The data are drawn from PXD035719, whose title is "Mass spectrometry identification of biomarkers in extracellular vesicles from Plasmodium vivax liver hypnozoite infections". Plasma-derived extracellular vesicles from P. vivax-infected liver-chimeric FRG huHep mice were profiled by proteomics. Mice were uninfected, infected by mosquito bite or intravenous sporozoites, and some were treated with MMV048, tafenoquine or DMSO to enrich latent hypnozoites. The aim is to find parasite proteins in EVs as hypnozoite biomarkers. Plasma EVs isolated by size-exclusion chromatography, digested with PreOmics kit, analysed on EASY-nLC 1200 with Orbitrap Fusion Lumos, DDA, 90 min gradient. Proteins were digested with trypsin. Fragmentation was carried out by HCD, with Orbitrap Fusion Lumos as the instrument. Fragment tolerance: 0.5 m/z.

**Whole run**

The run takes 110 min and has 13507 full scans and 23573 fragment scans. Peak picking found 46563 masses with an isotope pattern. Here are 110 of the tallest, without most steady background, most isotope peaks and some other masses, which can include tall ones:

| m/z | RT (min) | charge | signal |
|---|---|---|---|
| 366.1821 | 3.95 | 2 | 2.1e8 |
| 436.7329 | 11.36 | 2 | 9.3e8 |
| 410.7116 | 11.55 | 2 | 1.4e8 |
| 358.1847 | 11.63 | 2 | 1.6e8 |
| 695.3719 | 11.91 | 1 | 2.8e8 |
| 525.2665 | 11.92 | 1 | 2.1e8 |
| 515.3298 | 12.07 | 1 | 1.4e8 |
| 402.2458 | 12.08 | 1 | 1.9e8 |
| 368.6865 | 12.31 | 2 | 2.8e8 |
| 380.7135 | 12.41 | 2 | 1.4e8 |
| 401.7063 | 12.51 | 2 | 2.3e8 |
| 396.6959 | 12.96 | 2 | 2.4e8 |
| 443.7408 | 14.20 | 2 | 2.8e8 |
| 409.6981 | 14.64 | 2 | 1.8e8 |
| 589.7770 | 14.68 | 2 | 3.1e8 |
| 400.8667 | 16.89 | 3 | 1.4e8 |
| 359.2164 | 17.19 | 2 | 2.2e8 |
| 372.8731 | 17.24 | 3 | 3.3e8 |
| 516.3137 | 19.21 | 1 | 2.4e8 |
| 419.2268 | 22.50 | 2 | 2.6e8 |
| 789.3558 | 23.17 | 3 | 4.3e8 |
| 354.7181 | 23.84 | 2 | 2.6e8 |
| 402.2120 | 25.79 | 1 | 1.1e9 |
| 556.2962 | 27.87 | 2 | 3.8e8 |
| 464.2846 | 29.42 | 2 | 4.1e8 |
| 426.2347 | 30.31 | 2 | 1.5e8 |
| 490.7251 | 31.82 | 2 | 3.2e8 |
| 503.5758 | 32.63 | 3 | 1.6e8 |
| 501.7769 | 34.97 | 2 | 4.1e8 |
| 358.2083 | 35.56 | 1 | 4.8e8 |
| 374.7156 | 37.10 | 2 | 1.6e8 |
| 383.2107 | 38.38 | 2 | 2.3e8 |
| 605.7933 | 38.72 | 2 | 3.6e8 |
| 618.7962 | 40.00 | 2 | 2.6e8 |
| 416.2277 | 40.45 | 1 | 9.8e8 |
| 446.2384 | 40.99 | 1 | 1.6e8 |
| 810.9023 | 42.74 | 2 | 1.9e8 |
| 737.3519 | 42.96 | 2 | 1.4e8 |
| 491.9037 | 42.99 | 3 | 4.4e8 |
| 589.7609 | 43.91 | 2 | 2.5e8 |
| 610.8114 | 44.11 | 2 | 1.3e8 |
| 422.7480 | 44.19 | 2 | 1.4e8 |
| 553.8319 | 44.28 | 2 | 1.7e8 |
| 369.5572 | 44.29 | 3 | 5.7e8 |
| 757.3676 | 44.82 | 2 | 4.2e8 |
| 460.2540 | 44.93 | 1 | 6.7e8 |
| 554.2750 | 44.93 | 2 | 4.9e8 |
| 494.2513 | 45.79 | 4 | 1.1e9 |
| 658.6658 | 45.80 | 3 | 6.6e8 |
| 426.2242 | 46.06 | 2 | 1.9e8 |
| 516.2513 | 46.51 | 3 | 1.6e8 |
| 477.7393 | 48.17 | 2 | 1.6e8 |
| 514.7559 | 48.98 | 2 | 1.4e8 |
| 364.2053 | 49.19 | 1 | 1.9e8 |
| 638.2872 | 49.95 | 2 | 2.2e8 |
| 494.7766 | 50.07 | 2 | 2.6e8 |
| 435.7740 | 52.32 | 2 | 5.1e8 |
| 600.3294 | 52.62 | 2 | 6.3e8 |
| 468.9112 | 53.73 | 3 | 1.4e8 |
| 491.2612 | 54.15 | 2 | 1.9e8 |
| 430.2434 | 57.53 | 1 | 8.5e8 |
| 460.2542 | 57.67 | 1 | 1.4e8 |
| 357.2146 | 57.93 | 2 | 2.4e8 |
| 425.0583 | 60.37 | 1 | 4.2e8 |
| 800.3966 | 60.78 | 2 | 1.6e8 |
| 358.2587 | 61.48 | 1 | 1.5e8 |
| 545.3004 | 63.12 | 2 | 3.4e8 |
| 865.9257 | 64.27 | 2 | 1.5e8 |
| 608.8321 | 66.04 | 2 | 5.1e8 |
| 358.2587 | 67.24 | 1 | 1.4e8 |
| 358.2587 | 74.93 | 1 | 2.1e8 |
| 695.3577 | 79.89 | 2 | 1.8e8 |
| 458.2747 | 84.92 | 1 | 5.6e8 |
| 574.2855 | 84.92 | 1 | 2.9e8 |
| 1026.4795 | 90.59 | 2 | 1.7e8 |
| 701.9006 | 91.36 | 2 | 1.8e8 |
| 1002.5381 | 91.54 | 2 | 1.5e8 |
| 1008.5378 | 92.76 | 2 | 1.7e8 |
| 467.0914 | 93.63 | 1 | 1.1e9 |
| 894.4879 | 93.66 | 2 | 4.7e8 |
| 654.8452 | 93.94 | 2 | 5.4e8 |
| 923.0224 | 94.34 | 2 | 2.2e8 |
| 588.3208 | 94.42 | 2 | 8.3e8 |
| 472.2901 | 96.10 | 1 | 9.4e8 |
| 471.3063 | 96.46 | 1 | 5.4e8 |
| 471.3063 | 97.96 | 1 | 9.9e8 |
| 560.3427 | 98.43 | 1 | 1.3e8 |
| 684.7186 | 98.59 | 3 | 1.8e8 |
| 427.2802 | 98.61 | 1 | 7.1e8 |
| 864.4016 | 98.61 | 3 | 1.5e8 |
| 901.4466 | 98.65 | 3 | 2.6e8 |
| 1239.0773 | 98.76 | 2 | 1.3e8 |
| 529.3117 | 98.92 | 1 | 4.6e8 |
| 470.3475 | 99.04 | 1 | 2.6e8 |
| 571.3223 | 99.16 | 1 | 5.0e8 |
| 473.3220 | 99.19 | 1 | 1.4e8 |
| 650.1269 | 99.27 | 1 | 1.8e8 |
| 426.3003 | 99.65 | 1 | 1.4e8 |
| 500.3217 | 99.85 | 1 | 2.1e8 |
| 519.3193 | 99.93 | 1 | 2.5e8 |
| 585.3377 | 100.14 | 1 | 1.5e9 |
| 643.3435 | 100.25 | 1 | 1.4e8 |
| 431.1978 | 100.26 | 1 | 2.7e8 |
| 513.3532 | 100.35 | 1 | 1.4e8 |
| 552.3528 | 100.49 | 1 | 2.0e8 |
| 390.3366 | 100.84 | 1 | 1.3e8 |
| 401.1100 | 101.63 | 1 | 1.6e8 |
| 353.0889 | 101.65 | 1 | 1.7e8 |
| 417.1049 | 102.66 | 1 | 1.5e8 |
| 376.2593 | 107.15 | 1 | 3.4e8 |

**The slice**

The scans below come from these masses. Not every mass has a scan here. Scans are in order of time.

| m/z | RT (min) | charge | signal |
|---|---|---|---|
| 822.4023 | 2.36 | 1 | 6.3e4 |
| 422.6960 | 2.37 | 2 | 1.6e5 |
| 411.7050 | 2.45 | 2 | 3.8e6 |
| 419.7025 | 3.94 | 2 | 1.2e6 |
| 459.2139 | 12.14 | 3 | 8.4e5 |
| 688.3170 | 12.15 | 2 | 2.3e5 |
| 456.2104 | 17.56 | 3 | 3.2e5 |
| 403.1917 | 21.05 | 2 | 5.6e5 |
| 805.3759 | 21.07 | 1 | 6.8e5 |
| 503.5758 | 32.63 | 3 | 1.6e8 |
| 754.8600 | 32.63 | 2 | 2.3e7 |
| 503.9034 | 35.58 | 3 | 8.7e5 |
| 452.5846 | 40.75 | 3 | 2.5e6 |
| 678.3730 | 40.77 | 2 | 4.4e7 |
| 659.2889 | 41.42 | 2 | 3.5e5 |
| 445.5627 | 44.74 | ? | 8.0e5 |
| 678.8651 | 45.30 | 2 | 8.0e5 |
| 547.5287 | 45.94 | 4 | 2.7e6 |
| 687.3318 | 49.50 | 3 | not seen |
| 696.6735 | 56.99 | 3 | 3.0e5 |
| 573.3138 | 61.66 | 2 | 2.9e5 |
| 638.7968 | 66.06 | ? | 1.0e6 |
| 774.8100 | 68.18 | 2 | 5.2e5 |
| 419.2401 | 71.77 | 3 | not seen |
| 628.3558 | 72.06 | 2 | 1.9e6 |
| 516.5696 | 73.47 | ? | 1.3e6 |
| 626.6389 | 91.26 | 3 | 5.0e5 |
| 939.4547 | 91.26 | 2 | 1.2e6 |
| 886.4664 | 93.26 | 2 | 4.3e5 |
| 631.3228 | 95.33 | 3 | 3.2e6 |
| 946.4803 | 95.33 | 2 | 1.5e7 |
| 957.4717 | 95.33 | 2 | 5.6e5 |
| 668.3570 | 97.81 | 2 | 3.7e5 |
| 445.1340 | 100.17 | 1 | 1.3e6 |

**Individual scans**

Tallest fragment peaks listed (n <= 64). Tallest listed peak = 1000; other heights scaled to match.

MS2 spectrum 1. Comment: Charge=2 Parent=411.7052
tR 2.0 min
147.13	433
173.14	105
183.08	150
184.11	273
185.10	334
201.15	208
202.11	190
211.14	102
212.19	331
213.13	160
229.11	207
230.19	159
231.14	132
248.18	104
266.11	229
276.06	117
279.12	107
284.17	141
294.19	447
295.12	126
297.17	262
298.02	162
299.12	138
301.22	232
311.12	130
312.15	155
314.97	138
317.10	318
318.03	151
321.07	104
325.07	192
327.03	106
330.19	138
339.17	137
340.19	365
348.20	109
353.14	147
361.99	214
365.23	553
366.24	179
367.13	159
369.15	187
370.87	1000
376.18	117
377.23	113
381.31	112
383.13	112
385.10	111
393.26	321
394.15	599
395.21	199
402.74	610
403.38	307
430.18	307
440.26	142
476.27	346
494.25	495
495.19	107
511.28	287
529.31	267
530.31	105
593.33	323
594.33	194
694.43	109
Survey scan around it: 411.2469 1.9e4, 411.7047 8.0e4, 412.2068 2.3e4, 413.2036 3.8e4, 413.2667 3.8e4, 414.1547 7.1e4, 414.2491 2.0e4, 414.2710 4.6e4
Ion assignments: {"147.13": "y1 +K", "294.19": "y2 +M(ox)", "365.23": "y3 +A", "494.25": "y4 +E", "593.33": "y5 +V", "297.17": "y5^2+", "694.43": "y6 +T", "230.19": "b2 +QT", "529.31": "b5 +VEA", "212.19": "b2-H2O", "311.12": "b3-H2O", "312.15": "b3-NH3", "440.26": "b4-H2O", "511.28": "b5-H2O", "301.22": "a3", "402.74": "precursor-H2O^2+", "366.24": "y3 13C", "495.19": "y4 13C", "530.31": "b5 13C"}
Ranking: {"QTVEAM(ox)K": 0.99}

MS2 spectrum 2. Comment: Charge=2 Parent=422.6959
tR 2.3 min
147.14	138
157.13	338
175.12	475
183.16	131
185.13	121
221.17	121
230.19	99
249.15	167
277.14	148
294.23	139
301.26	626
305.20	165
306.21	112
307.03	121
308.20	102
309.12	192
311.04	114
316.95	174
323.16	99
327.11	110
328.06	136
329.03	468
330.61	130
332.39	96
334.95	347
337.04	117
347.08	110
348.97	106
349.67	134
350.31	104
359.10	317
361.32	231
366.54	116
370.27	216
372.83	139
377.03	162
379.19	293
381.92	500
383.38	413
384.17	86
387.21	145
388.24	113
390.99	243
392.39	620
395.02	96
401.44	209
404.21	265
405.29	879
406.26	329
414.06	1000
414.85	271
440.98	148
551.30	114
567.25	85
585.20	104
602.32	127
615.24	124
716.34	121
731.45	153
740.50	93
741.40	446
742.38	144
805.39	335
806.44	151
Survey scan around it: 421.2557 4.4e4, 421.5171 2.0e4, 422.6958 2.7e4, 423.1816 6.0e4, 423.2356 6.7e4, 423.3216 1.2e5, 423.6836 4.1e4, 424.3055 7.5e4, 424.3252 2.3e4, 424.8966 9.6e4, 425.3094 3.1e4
Compared with scan 1, the neutral mass is about 21.98 Da heavier. Shared peaks include that scan's b2, y1 and y2. Shifted by that mass: that scan's b5 to 551.30, y5 to 615.24, y6 to 716.34.
Ion assignments: {"147.14": "y1 +K", "294.23": "y2 +M(ox)", "615.24": "y5 +VE(na)A", "716.34": "y6 +T", "359.10": "y6^2+", "230.19": "b2 +QT", "329.03": "b3 +V", "551.30": "b5 +E(na)A", "277.14": "y2-NH3", "347.08": "y3-H2O", "311.04": "b3-H2O", "301.26": "a3", "414.06": "precursor-H2O^2+"}
Ranking: {"QTVEAM(ox)K with a sodium ion in place of a proton (+21.982 Da) (unlocalised)": 0.90}

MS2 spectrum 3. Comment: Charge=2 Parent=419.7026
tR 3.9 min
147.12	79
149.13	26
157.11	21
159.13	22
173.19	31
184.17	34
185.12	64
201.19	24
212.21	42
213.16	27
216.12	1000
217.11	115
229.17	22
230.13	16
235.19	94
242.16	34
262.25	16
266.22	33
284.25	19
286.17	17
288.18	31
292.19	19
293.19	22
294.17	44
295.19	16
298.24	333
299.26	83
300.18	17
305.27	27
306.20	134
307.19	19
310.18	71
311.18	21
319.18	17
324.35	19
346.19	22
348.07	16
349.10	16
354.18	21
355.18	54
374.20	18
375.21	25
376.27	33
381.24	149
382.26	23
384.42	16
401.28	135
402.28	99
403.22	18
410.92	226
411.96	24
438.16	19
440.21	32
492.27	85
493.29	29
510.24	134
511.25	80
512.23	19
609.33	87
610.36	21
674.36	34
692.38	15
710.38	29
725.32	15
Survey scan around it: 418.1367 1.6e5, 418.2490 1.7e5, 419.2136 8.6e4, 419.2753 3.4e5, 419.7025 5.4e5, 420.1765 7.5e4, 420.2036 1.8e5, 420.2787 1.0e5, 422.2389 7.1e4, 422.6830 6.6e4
Relative to scan 1, the neutral mass is about 15.99 Da heavier. Recurring here: scan 1's y1. Shifted by that mass, divided by the ion's charge: that scan's y2 to 310.18, y3 to 381.24, y4 to 510.24, y5 to 609.33, y5^2+ to 305.27.
Ion assignments: {"147.12": "y1 +K", "310.18": "y2 +M(diox)", "381.24": "y3 +A", "510.24": "y4 +E", "609.33": "y5 +V", "305.27": "y5^2+", "710.38": "y6 +T", "293.19": "y2-NH3", "492.27": "y4-H2O", "212.21": "b2-H2O", "440.21": "b4-H2O", "674.36": "b6-H2O", "410.92": "precursor-H2O^2+", "382.26": "y3 13C", "610.36": "y5 13C"}
Ranking: {"QTVEAM(diox)K": 0.90}

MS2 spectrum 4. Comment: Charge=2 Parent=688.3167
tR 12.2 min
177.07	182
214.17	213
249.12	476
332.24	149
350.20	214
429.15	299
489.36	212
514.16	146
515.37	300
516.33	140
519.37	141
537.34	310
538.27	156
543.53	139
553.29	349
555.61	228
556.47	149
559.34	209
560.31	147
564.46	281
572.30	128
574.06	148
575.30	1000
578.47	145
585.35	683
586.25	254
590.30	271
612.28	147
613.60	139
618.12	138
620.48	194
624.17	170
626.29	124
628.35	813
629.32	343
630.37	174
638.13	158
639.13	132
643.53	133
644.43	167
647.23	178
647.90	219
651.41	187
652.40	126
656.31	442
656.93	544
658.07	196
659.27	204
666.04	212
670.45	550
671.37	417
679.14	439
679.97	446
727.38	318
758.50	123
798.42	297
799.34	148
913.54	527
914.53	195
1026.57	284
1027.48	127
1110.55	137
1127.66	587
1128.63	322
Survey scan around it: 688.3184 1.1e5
Ion assignments: {"489.36": "y5", "590.30": "y6 +T", "727.38": "y7 +H", "798.42": "y8 +A", "913.54": "y9 +D", "1026.57": "y10 +I", "1127.66": "y11 +T", "564.46": "y11^2+", "249.12": "b2 +TM(ox)", "350.20": "b3 +T", "572.30": "y6-H2O", "1110.55": "y11-NH3", "332.24": "b3-H2O", "679.14": "precursor-H2O^2+", "799.34": "y8 13C", "914.53": "y9 13C", "1027.48": "y10 13C", "1128.63": "y11 13C"}
Ranking: {"TM(ox)TIDAHTNGNGK": 0.99}

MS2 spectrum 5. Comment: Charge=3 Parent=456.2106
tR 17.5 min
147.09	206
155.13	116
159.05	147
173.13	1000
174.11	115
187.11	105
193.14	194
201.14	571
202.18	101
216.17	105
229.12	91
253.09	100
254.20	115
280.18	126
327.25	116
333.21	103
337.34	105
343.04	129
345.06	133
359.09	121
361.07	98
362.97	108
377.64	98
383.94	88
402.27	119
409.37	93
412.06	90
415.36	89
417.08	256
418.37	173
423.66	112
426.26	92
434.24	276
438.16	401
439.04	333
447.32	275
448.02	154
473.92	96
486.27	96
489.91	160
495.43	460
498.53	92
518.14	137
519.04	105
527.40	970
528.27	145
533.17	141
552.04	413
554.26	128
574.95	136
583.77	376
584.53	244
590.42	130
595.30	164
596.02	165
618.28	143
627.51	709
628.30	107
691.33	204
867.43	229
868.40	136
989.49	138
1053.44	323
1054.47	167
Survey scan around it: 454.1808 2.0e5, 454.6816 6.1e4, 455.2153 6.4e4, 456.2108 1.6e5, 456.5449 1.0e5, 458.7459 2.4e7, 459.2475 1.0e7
Ion assignments: {"280.18": "y3 +M(ox)GG", "417.08": "y4 +H", "554.26": "y5 +H", "867.43": "y8 +GQQ", "434.24": "y8^2+", "1053.44": "y10 +GE", "527.40": "y10^2+", "583.77": "y11^2+ +I", "627.51": "y12^2+ +S", "201.14": "b2 +LS", "173.13": "a2", "618.28": "b11^2+ or y12-H2O^2+", "868.40": "y8 13C", "1054.47": "y10 13C"}
Ranking: {"LSIGEGQQHHM(ox)GG": 0.99}

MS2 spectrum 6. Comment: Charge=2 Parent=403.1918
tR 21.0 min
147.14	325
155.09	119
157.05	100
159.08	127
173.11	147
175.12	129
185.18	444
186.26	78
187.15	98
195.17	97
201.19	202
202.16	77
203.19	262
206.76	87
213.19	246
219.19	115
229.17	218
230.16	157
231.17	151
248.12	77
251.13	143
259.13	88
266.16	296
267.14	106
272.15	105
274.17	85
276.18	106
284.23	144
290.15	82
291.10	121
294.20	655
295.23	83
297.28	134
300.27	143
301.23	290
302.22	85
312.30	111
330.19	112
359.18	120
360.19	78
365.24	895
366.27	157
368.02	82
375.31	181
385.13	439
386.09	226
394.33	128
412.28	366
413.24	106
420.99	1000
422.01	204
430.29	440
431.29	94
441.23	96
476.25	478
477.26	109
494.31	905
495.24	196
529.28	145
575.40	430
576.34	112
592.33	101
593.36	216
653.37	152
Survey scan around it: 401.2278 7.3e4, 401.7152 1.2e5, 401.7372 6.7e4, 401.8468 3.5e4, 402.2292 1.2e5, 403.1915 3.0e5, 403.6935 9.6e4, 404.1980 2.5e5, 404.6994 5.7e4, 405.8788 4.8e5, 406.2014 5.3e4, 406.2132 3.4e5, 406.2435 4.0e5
Compared with scan 1, this peptide measures about 17.03 Da lighter. The peaks in common include scan 1's y1, y2, y3, y4 and y5. Moved by the same mass: that scan's b2 to 213.19.
Ion assignments: {"147.14": "y1 +K", "294.20": "y2 +M(ox)", "365.24": "y3 +A", "494.31": "y4 +E", "593.36": "y5 +V", "213.19": "b2 +(pyro)-QT", "312.30": "b3 +V", "441.23": "b4 +E", "276.18": "y2-H2O", "195.17": "b2-H2O", "185.18": "a2", "284.23": "a3", "394.33": "precursor-H2O^2+", "366.27": "y3 13C"}
Ranking: {"(pyro)-QTVEAM(ox)K": 0.98}

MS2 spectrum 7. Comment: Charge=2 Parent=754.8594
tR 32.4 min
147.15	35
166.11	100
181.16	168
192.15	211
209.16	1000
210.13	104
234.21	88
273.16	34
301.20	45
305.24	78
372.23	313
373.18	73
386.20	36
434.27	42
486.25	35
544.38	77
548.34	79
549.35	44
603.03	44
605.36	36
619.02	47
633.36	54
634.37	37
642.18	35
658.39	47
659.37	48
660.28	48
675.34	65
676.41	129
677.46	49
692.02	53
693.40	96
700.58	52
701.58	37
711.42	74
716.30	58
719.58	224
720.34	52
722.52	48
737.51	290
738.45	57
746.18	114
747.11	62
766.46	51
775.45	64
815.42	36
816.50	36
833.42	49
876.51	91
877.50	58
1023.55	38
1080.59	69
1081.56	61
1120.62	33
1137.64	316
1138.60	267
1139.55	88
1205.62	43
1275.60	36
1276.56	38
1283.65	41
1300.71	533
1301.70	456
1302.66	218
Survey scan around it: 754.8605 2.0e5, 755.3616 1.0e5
Ion assignments: {"147.15": "y1 +K", "234.21": "y2 +S", "305.24": "y3 +A", "434.27": "y4 +E", "548.34": "y5 +N", "676.41": "y6 +Q", "775.45": "y7 +V", "876.51": "y8 +T", "1023.55": "y9 +F", "1080.59": "y10 +G", "1137.64": "y11 +G", "1300.71": "y12 +Y", "719.58": "y13^2+ +H", "209.16": "b2 +AH", "372.23": "b3 +Y", "486.25": "b5 +GG", "633.36": "b6 +F", "833.42": "b8 +TV", "1275.60": "b12", "658.39": "y6-H2O", "659.37": "y6-NH3", "1120.62": "y11-NH3", "1283.65": "y12-NH3", "192.15": "b2-NH3", "716.30": "b7-H2O", "815.42": "b8-H2O", "181.16": "a2", "605.36": "a6", "746.18": "precursor-H2O^2+", "373.18": "b3 13C", "677.46": "y6 13C", "877.50": "y8 13C", "1138.60": "y11 13C", "1301.70": "y12 13C"}
Ranking: {"AHYGGFTVQNEASK": 0.99}

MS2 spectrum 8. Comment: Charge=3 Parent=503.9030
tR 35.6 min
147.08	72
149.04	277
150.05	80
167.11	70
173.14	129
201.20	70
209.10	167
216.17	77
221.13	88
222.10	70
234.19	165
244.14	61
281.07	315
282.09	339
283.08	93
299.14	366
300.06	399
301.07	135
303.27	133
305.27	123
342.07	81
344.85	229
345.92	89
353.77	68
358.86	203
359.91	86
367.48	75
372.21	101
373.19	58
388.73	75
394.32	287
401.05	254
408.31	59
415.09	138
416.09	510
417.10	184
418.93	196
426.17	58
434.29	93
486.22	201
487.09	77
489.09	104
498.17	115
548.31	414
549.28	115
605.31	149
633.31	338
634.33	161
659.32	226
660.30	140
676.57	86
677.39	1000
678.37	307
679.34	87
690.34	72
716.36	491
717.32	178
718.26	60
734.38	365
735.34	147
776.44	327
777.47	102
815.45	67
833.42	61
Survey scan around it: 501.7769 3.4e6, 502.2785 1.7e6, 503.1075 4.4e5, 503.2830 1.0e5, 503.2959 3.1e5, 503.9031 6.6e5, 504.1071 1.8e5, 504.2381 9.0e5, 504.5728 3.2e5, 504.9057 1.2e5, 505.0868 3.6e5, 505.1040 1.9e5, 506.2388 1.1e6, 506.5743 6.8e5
Against scan 7, the neutral mass is about 0.98 Da heavier. The peaks in common include that scan's b5, b6, b8, y1, y2, y3, y4 and y5.
Ion assignments: {"147.08": "y1 +K", "234.19": "y2 +S", "305.27": "y3 +A", "434.29": "y4 +E", "548.31": "y5 +N", "677.39": "y6 +Q(deam)", "776.44": "y7 +V", "388.73": "y7^2+", "209.10": "b2 +AH", "372.21": "b3 +Y", "486.22": "b5 +GG", "633.31": "b6 +F", "734.38": "b7 +T", "833.42": "b8 +V", "216.17": "y2-H2O", "659.32": "y6-H2O", "716.36": "b7-H2O", "358.86": "b7-H2O^2+", "815.45": "b8-H2O", "408.31": "b8-H2O^2+", "605.31": "a6", "498.17": "precursor-H2O^3+", "487.09": "b5 13C", "549.28": "y5 13C", "634.33": "b6 13C", "678.37": "y6 13C", "717.32": "b7-H2O 13C", "735.34": "b7 13C", "777.47": "y7 13C"}
Ranking: {"AHYGGFTVQ(deam)NEASK": 0.55, "AHYGGFTVQN(deam)EASK": 0.45}
The doubt is over which residue is modified.

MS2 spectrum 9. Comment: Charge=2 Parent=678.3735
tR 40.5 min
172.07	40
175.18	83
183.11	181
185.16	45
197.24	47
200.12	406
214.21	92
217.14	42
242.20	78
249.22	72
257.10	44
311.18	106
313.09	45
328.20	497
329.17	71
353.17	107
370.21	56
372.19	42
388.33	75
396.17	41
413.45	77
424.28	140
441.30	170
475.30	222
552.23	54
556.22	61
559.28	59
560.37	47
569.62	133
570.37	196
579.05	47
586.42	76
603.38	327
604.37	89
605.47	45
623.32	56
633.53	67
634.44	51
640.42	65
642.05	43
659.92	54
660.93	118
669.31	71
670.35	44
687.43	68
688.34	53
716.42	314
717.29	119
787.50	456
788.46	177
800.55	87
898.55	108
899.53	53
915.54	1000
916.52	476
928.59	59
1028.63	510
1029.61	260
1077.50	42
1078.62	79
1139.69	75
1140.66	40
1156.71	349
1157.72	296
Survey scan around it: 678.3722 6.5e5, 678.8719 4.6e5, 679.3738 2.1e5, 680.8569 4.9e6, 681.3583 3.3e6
Ion assignments: {"175.18": "y1 +R", "388.33": "y3 +NV", "475.30": "y4 +S", "603.38": "y5 +Q", "716.42": "y6 +L", "787.50": "y7 +A", "915.54": "y8 +Q", "1028.63": "y9 +I", "1156.71": "y10 +Q", "579.05": "y10^2+", "200.12": "b2 +AQ", "328.20": "b3 +Q", "441.30": "b4 +I", "640.42": "b6 +QA", "257.10": "y2-NH3", "370.21": "y3-H2O", "586.42": "y5-NH3", "898.55": "y8-NH3", "1139.69": "y10-NH3", "183.11": "b2-NH3", "311.18": "b3-NH3", "424.28": "b4-NH3", "552.23": "b5-NH3", "623.32": "b6-NH3", "172.07": "a2", "604.37": "y5 13C", "717.29": "y6 13C", "788.46": "y7 13C", "899.53": "y8-NH3 13C", "916.52": "y8 13C", "1029.61": "y9 13C", "1140.66": "y10-NH3 13C", "1157.72": "y10 13C"}
Ranking: {"AQQIQALQSNVR": 0.99}

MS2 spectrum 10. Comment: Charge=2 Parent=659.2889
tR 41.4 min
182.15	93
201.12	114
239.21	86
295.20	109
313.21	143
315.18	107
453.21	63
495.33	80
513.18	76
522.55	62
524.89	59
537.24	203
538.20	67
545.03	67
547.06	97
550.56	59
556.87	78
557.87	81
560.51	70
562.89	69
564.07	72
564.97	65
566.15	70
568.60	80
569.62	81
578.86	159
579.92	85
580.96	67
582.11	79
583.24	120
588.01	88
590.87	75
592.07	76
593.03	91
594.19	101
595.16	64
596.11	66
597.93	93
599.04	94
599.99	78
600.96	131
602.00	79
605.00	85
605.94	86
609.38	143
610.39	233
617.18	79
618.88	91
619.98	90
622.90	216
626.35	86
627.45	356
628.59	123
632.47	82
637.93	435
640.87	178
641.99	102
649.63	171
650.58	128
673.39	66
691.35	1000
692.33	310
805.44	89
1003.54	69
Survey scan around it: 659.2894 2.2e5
Ion assignments: {"182.15": "y1 +Y", "239.21": "y2 +G", "537.24": "y6", "594.19": "y7 +G", "691.35": "y8 +P", "805.44": "y9 +N", "1003.54": "y11 +PT", "201.12": "b2 +AE", "315.18": "b3 +N", "513.18": "b5 +PT", "627.45": "b6 +N", "673.39": "y8-H2O", "495.33": "b5-H2O", "609.38": "b6-H2O", "610.39": "b6-NH3", "538.20": "y6 13C", "628.59": "b6 13C", "692.33": "y8 13C"}
Ranking: {"AENPTNPGPGGSGY": 0.99}

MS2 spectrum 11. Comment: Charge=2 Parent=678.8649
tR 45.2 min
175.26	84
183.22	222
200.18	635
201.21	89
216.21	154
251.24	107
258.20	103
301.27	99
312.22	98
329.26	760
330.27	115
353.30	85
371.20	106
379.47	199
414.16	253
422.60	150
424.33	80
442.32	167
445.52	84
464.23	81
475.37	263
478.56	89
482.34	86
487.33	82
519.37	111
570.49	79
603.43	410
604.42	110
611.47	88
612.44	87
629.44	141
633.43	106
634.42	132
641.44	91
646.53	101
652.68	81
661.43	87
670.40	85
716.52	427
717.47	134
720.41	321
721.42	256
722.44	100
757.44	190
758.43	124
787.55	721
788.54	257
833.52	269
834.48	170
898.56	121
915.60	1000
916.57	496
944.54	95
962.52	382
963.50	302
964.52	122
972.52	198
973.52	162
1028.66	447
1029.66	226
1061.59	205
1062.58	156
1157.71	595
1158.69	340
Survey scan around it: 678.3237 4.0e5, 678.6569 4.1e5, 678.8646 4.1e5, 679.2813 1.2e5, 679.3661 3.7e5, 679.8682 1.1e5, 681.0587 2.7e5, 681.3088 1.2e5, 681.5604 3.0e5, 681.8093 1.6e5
Against scan 9, the neutral mass is about 0.98 Da heavier. Recurring here: that scan's b2, y1, y4, y5, y6, y7, y8 and y9.
Ion assignments: {"175.26": "y1 +R", "475.37": "y4 +SNV", "603.43": "y5 +Q", "716.52": "y6 +L", "787.55": "y7 +A", "915.60": "y8 +Q", "1028.66": "y9 +I", "1157.71": "y10 +Q(deam)", "200.18": "b2 +AQ", "329.26": "b3 +Q(deam)", "442.32": "b4 +I", "641.44": "b6 +QA", "898.56": "y8-NH3", "183.22": "b2-NH3", "312.22": "b3-NH3", "424.33": "b4-H2O", "301.27": "a3", "604.42": "y5 13C", "717.47": "y6 13C", "788.54": "y7 13C", "916.57": "y8 13C", "1029.66": "y9 13C", "1158.69": "y10 13C"}
Ranking: {"AQQ(deam)IQALQSNVR": 0.98}

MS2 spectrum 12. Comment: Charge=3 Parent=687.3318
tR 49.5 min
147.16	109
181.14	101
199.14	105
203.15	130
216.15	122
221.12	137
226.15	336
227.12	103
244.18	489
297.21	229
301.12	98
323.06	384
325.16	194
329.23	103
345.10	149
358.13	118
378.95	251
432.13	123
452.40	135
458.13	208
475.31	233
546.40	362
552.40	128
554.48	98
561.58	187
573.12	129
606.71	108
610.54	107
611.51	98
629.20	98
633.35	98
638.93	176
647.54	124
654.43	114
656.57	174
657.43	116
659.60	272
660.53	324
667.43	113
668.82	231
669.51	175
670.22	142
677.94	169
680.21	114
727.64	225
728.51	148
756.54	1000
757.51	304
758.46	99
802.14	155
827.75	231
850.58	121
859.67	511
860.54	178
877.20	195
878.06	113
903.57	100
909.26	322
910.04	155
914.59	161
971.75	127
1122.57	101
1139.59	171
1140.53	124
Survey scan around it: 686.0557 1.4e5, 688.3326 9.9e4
Ion assignments: {"147.16": "y1 +K", "475.31": "y4 +TNL", "546.40": "y5 +A", "659.60": "y6 +L", "756.54": "y7 +P", "378.95": "y7^2+", "802.14": "y14^2+", "859.67": "y15^2+ +D", "909.26": "y16^2+ +V", "606.71": "y16^3+", "244.18": "b2 +EN", "226.15": "b2-H2O", "216.15": "a2", "757.51": "y7 13C"}
Ranking: {"ENVDNLHTSM(diox)MPLATNLK": 0.20, "ENVDNLHTSMM(diox)PLATNLK": 0.20, "another sequence or form": 0.60}
The doubt is over which residue is modified.

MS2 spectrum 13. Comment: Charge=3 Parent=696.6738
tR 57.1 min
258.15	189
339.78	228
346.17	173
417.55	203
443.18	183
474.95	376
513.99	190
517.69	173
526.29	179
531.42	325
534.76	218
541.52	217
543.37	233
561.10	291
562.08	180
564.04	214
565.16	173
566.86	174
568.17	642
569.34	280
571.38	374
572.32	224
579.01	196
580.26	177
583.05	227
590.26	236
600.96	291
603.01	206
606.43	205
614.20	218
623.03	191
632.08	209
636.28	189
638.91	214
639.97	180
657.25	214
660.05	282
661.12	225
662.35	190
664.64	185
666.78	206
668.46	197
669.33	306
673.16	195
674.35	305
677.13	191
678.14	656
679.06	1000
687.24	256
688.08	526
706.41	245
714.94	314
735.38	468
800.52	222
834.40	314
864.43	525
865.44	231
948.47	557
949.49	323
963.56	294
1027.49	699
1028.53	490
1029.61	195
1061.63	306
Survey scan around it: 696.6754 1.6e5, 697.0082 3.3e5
Ion assignments: {"346.17": "y3 +AQK", "606.43": "y5 +M(ox)L", "735.38": "y6 +E", "864.43": "y7 +E", "1027.49": "y8 +Y", "543.37": "b5", "706.41": "b6 +Y", "834.40": "b7 +Q", "948.47": "b8 +N", "474.95": "b8^2+", "1061.63": "b9 +L", "531.42": "b9^2+", "258.15": "y2-NH3", "526.29": "b5-NH3", "668.46": "b11-H2O^2+", "865.44": "y7 13C", "949.49": "b8 13C", "1028.53": "y8 13C"}
Ranking: {"VARDTYQNLYEEM(ox)LAQK": 0.99}

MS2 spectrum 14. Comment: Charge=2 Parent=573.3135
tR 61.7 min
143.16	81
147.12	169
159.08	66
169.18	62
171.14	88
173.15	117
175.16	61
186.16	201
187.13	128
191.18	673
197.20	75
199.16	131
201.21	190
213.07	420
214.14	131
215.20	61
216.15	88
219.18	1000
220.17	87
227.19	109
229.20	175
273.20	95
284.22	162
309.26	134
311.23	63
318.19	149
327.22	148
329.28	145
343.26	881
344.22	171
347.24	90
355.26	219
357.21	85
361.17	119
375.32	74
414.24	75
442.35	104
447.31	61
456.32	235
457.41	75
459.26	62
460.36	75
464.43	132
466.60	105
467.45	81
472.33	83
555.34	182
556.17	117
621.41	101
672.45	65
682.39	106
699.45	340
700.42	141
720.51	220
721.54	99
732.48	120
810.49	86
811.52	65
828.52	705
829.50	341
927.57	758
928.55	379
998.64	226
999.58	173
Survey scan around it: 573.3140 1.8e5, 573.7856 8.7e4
Ion assignments: {"147.12": "y1 +K", "343.26": "y3 +PV", "456.32": "y4 +I", "699.45": "y6 +QD", "828.52": "y7 +E", "927.57": "y8 +V", "464.43": "y8^2+", "998.64": "y9 +A", "219.18": "b2 +FA", "318.19": "b3 +V", "447.31": "b4 +E", "229.20": "y2-NH3", "682.39": "y6-NH3", "810.49": "y7-H2O", "201.21": "b2-H2O", "672.45": "b6-H2O", "191.18": "a2", "457.41": "y4 13C", "700.42": "y6 13C", "829.50": "y7 13C", "928.55": "y8 13C"}
Ranking: {"FAVEQDIPVK": 0.99}

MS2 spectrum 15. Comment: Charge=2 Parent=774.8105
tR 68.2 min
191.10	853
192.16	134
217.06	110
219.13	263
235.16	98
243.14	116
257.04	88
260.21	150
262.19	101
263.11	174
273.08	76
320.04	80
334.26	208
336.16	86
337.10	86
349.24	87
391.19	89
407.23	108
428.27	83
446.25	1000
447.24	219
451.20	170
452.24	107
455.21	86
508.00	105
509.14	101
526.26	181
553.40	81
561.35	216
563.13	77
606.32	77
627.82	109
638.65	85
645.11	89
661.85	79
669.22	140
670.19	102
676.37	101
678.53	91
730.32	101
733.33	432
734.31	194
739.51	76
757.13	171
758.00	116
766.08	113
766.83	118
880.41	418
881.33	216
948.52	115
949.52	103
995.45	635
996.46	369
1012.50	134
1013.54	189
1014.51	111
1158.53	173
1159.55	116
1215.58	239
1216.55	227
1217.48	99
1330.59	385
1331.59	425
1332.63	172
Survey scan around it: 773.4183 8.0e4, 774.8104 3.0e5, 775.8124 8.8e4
Ion assignments: {"262.19": "y2 +DK", "349.24": "y3 +S", "446.25": "y4 +P", "561.35": "y5 +D", "676.37": "y6 +D", "733.33": "y7 +G", "880.41": "y8 +F", "995.45": "y9 +D", "1158.53": "y10 +Y", "1215.58": "y11 +G", "1330.59": "y12 +D", "739.51": "y13^2+ +F", "219.13": "b2 +AF", "334.26": "b3 +D", "391.19": "b4 +G", "669.22": "b6 +YD", "428.27": "y4-H2O", "191.10": "a2", "526.26": "a5", "766.08": "precursor-H2O^2+", "447.24": "y4 13C", "734.31": "y7 13C", "881.33": "y8 13C", "996.46": "y9 13C", "1159.55": "y10 13C", "1216.55": "y11 13C"}
Ranking: {"AFDGYDFGDDPSDK": 0.99}

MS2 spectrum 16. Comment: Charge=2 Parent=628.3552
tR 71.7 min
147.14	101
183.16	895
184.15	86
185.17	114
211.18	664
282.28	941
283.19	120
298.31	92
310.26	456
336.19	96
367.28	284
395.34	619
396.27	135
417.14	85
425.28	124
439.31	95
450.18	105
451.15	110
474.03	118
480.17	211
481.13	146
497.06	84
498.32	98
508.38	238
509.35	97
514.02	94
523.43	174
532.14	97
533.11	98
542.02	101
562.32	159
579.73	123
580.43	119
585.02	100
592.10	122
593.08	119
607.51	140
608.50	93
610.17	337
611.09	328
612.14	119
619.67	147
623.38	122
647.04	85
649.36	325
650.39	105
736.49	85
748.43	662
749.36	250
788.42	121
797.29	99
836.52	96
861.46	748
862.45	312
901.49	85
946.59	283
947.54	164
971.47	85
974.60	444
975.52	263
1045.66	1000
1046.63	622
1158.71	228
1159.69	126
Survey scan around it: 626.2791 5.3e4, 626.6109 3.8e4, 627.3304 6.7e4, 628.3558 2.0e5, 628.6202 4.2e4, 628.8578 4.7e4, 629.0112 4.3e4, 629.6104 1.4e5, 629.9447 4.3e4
Ion assignments: {"147.14": "y1 +K", "310.26": "y2 +Y", "425.28": "y3 +D", "562.32": "y4 +H", "649.36": "y5 +S", "748.43": "y6 +V", "861.46": "y7 +I", "974.60": "y8 +L", "1045.66": "y9 +A", "523.43": "y9^2+", "1158.71": "y10 +L", "211.18": "b2 +PL", "282.28": "b3 +A", "395.34": "b4 +L", "508.38": "b5 +I", "607.51": "b6 +V", "946.59": "b9 +SHD", "474.03": "b9^2+", "183.16": "a2", "367.28": "a4", "619.67": "precursor-H2O^2+", "396.27": "b4 13C", "509.35": "b5 13C", "650.39": "y5 13C", "749.36": "y6 13C", "862.45": "y7 13C", "947.54": "b9 13C", "975.52": "y8 13C", "1046.63": "y9 13C", "1159.69": "y10 13C"}
Ranking: {"PLALIVSHDYK": 0.99}

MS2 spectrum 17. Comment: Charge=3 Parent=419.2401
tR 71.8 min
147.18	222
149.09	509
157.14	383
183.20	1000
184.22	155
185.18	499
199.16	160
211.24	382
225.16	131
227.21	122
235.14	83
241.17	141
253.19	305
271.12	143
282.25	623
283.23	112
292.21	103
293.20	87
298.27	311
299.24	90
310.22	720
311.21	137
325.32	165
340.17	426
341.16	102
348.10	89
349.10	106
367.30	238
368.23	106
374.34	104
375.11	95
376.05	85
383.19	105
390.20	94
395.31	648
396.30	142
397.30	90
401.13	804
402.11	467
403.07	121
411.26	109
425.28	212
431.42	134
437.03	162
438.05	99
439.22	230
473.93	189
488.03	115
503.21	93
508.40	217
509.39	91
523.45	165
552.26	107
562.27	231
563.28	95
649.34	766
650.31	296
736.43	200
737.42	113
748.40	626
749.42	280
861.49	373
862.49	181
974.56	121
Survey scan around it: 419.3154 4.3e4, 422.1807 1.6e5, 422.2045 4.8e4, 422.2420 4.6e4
The same neutral mass as scan 16, at another charge and at about the same time. Recurring here: scan 16's y2, y3, y4, y5, y6, y7, y8 and y9^2+.
Ion assignments: {"147.18": "y1 +K", "310.22": "y2 +Y", "425.28": "y3 +D", "562.27": "y4 +H", "649.34": "y5 +S", "325.32": "y5^2+", "748.40": "y6 +V", "861.49": "y7 +I", "431.42": "y7^2+", "974.56": "y8 +L", "488.03": "y8^2+", "523.45": "y9^2+ +A", "211.24": "b2 +PL", "282.25": "b3 +A", "395.31": "b4 +L", "508.40": "b5 +I", "348.10": "b7^2+ +VS", "473.93": "b9^2+ +HD", "292.21": "y2-H2O", "183.20": "a2", "367.30": "a4", "396.30": "b4 13C", "509.39": "b5 13C", "563.28": "y4 13C", "650.31": "y5 13C", "749.42": "y6 13C", "862.49": "y7 13C"}
Ranking: {"PLALIVSHDYK": 0.99}

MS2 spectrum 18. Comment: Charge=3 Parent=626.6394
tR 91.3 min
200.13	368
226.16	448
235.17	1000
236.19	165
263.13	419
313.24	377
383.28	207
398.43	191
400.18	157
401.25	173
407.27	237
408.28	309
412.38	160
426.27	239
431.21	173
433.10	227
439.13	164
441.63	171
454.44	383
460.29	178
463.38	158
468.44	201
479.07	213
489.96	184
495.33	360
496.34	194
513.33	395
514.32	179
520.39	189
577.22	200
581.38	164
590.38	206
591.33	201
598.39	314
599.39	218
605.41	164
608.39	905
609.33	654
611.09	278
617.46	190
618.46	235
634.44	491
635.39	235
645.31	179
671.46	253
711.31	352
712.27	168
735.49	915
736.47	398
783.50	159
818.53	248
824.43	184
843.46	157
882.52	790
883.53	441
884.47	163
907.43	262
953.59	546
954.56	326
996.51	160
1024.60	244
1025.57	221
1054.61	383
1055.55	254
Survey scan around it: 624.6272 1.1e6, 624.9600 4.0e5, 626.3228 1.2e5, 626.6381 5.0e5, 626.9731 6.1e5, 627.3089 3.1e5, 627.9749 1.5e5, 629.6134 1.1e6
Ion assignments: {"407.27": "y3 +M(ox)IK", "520.39": "y4 +L", "634.44": "y5 +N", "735.49": "y6 +T", "882.52": "y7 +F", "953.59": "y8 +A", "1054.61": "y9 +T", "263.13": "b2 +YV", "711.31": "b6", "824.43": "b7 +L", "463.38": "b8^2+ +T", "996.51": "b9 +A", "468.44": "y8-H2O^2+", "907.43": "b8-H2O", "454.44": "b8-H2O^2+", "489.96": "b9-H2O^2+", "235.17": "a2", "635.39": "y5 13C", "712.27": "b6 13C", "883.53": "y7 13C", "954.56": "y8 13C", "1055.55": "y9 13C"}
Ranking: {"YVEDM(ox)GLTAFTNLM(ox)IK": 0.99}

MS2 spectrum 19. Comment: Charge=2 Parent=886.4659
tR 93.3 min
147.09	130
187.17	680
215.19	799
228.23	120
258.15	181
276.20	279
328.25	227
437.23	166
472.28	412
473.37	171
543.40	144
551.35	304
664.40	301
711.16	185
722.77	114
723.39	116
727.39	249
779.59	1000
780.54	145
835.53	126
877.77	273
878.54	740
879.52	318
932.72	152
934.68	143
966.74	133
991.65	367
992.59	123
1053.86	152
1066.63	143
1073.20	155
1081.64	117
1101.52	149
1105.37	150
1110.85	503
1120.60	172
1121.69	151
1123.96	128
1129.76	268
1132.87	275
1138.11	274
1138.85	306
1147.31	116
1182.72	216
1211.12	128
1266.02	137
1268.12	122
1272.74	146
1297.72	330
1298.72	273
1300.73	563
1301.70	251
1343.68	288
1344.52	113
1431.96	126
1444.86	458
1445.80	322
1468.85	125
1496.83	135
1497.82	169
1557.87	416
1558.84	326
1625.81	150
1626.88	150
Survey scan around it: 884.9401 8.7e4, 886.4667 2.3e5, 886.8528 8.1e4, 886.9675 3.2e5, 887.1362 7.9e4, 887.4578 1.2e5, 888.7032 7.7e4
Ion assignments: nothing assigned
Ranking: none found

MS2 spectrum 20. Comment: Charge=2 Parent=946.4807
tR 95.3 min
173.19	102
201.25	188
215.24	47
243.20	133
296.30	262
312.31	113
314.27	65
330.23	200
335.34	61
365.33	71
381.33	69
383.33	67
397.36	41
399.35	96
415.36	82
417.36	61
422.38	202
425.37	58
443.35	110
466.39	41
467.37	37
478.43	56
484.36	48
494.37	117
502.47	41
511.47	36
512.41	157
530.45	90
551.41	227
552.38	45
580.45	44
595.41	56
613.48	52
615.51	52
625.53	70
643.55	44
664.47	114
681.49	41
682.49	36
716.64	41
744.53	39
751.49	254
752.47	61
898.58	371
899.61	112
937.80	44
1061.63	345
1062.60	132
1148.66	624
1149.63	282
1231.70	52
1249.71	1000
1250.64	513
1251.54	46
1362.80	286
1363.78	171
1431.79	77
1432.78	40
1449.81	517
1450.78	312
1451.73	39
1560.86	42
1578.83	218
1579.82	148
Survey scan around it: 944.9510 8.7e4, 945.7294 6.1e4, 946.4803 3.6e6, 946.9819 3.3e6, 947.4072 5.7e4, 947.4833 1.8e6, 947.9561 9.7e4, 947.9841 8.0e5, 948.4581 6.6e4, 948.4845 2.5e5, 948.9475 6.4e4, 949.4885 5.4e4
Ion assignments: {"335.34": "y3 +STK", "422.38": "y4 +S", "551.41": "y5 +E", "664.47": "y6 +I", "751.49": "y7 +S", "898.58": "y8 +F", "1061.63": "y9 +Y", "1148.66": "y10 +S", "1249.71": "y11 +T", "1362.80": "y12 +L", "1449.81": "y13 +S", "1578.83": "y14 +E", "201.25": "b2 +LS", "314.27": "b3 +L", "443.35": "b4 +E", "530.45": "b5 +S", "643.55": "b6 +L", "744.53": "b7 +T", "1231.70": "y11-H2O", "1431.79": "y13-H2O", "1560.86": "y14-H2O", "296.30": "b3-H2O", "425.37": "b4-H2O", "512.41": "b5-H2O", "173.19": "a2", "415.36": "a4", "502.47": "a5", "615.51": "a6", "937.80": "precursor-H2O^2+", "552.38": "y5 13C", "752.47": "y7 13C", "899.61": "y8 13C", "1062.60": "y9 13C", "1149.63": "y10 13C", "1250.64": "y11 13C", "1363.78": "y12 13C", "1450.78": "y13 13C", "1579.82": "y14 13C"}
Ranking: {"LSLESLTSYFSIESSTK": 0.99}

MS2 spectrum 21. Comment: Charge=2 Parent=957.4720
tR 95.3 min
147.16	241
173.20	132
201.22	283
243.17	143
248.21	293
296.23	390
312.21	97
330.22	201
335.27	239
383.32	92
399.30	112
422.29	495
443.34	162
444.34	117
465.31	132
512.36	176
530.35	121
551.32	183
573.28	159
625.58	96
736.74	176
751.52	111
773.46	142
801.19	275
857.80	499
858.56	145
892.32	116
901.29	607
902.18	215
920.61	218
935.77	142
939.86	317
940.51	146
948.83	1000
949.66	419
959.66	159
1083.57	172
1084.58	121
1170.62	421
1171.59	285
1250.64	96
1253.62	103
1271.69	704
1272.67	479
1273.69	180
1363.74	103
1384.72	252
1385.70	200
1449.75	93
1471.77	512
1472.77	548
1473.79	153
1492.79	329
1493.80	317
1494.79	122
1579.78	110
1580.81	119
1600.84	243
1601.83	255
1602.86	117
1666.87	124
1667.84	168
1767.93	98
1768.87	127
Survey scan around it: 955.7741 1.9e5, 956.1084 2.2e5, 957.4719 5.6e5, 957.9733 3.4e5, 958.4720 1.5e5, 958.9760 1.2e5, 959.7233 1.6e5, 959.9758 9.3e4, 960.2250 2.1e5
Ion assignments: nothing assigned
Ranking: none found

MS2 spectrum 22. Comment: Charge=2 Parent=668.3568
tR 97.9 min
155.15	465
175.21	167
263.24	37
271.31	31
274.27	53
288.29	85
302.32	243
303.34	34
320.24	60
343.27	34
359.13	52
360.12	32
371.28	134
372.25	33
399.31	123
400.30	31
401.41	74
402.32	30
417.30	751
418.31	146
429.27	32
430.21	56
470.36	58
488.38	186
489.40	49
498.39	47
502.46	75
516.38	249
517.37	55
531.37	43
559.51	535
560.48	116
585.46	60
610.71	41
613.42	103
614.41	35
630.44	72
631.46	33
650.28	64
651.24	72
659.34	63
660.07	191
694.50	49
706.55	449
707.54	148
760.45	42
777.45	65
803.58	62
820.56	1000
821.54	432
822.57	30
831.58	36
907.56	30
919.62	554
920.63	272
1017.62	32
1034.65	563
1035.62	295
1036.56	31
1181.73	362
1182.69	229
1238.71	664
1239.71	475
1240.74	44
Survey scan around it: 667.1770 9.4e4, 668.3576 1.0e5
Ion assignments: {"175.21": "y1 +R", "288.29": "y2 +L", "401.41": "y3 +I", "502.46": "y4 +T", "559.51": "y5 +G", "706.55": "y6 +F", "820.56": "y7 +N", "919.62": "y8 +V", "1034.65": "y9 +D", "1181.73": "y10 +F", "1238.71": "y11 +G", "155.15": "b2 +PG", "302.32": "b3 +F", "417.30": "b4 +D", "516.38": "b5 +V", "630.44": "b6 +N", "777.45": "b7 +F", "271.31": "y2-NH3", "803.58": "y7-NH3", "1017.62": "y9-NH3", "399.31": "b4-H2O", "498.39": "b5-H2O", "613.42": "b6-NH3", "760.45": "b7-NH3", "274.27": "a3", "488.38": "a5", "907.56": "a9", "400.30": "b4-H2O 13C", "418.31": "b4 13C", "517.37": "b5 13C", "560.48": "y5 13C", "614.41": "b6-NH3 13C", "631.46": "b6 13C", "707.54": "y6 13C", "821.54": "y7 13C", "920.63": "y8 13C", "1035.62": "y9 13C", "1182.69": "y10 13C", "1239.71": "y11 13C"}
Ranking: {"PGFDVNFGTILR": 0.99}

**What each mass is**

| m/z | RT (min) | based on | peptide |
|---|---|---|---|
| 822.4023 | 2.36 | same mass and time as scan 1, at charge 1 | QTVEAM(ox)K |
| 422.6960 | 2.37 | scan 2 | QTVEAM(ox)K with a sodium ion in place of a proton (+21.982 Da); the site is not settled |
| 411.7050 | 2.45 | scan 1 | QTVEAM(ox)K |
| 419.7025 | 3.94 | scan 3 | QTVEAM(diox)K |
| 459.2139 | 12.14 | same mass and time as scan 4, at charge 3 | TM(ox)TIDAHTNGNGK |
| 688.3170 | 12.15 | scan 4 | TM(ox)TIDAHTNGNGK |
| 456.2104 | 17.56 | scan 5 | LSIGEGQQHHM(ox)GG |
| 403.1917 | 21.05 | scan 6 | (pyro)-QTVEAM(ox)K |
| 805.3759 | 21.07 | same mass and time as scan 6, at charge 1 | (pyro)-QTVEAM(ox)K |
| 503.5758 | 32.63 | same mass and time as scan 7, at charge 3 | AHYGGFTVQNEASK |
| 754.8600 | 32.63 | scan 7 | AHYGGFTVQNEASK |
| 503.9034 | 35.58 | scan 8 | AHYGGFTVQ(deam)NEASK (site uncertain) |
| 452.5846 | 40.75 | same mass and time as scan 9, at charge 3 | AQQIQALQSNVR |
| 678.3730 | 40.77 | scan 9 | AQQIQALQSNVR |
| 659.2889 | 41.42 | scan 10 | AENPTNPGPGGSGY |
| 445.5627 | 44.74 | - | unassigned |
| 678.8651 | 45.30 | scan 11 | AQQ(deam)IQALQSNVR |
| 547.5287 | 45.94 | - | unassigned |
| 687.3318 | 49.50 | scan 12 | ENVDNLHTSM(diox)MPLATNLK (only a guess) |
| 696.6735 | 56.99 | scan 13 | VARDTYQNLYEEM(ox)LAQK |
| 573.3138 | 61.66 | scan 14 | FAVEQDIPVK |
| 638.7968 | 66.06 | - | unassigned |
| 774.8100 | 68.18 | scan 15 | AFDGYDFGDDPSDK |
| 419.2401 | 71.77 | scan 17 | PLALIVSHDYK |
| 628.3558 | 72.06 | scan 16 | PLALIVSHDYK |
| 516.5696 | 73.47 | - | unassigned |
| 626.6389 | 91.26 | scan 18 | YVEDM(ox)GLTAFTNLM(ox)IK |
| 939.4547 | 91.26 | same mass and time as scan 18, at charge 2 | YVEDM(ox)GLTAFTNLM(ox)IK |
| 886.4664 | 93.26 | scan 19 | unassigned |
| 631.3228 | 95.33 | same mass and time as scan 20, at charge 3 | LSLESLTSYFSIESSTK |
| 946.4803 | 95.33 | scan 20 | LSLESLTSYFSIESSTK |
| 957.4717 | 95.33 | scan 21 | unassigned |
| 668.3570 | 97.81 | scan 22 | PGFDVNFGTILR |
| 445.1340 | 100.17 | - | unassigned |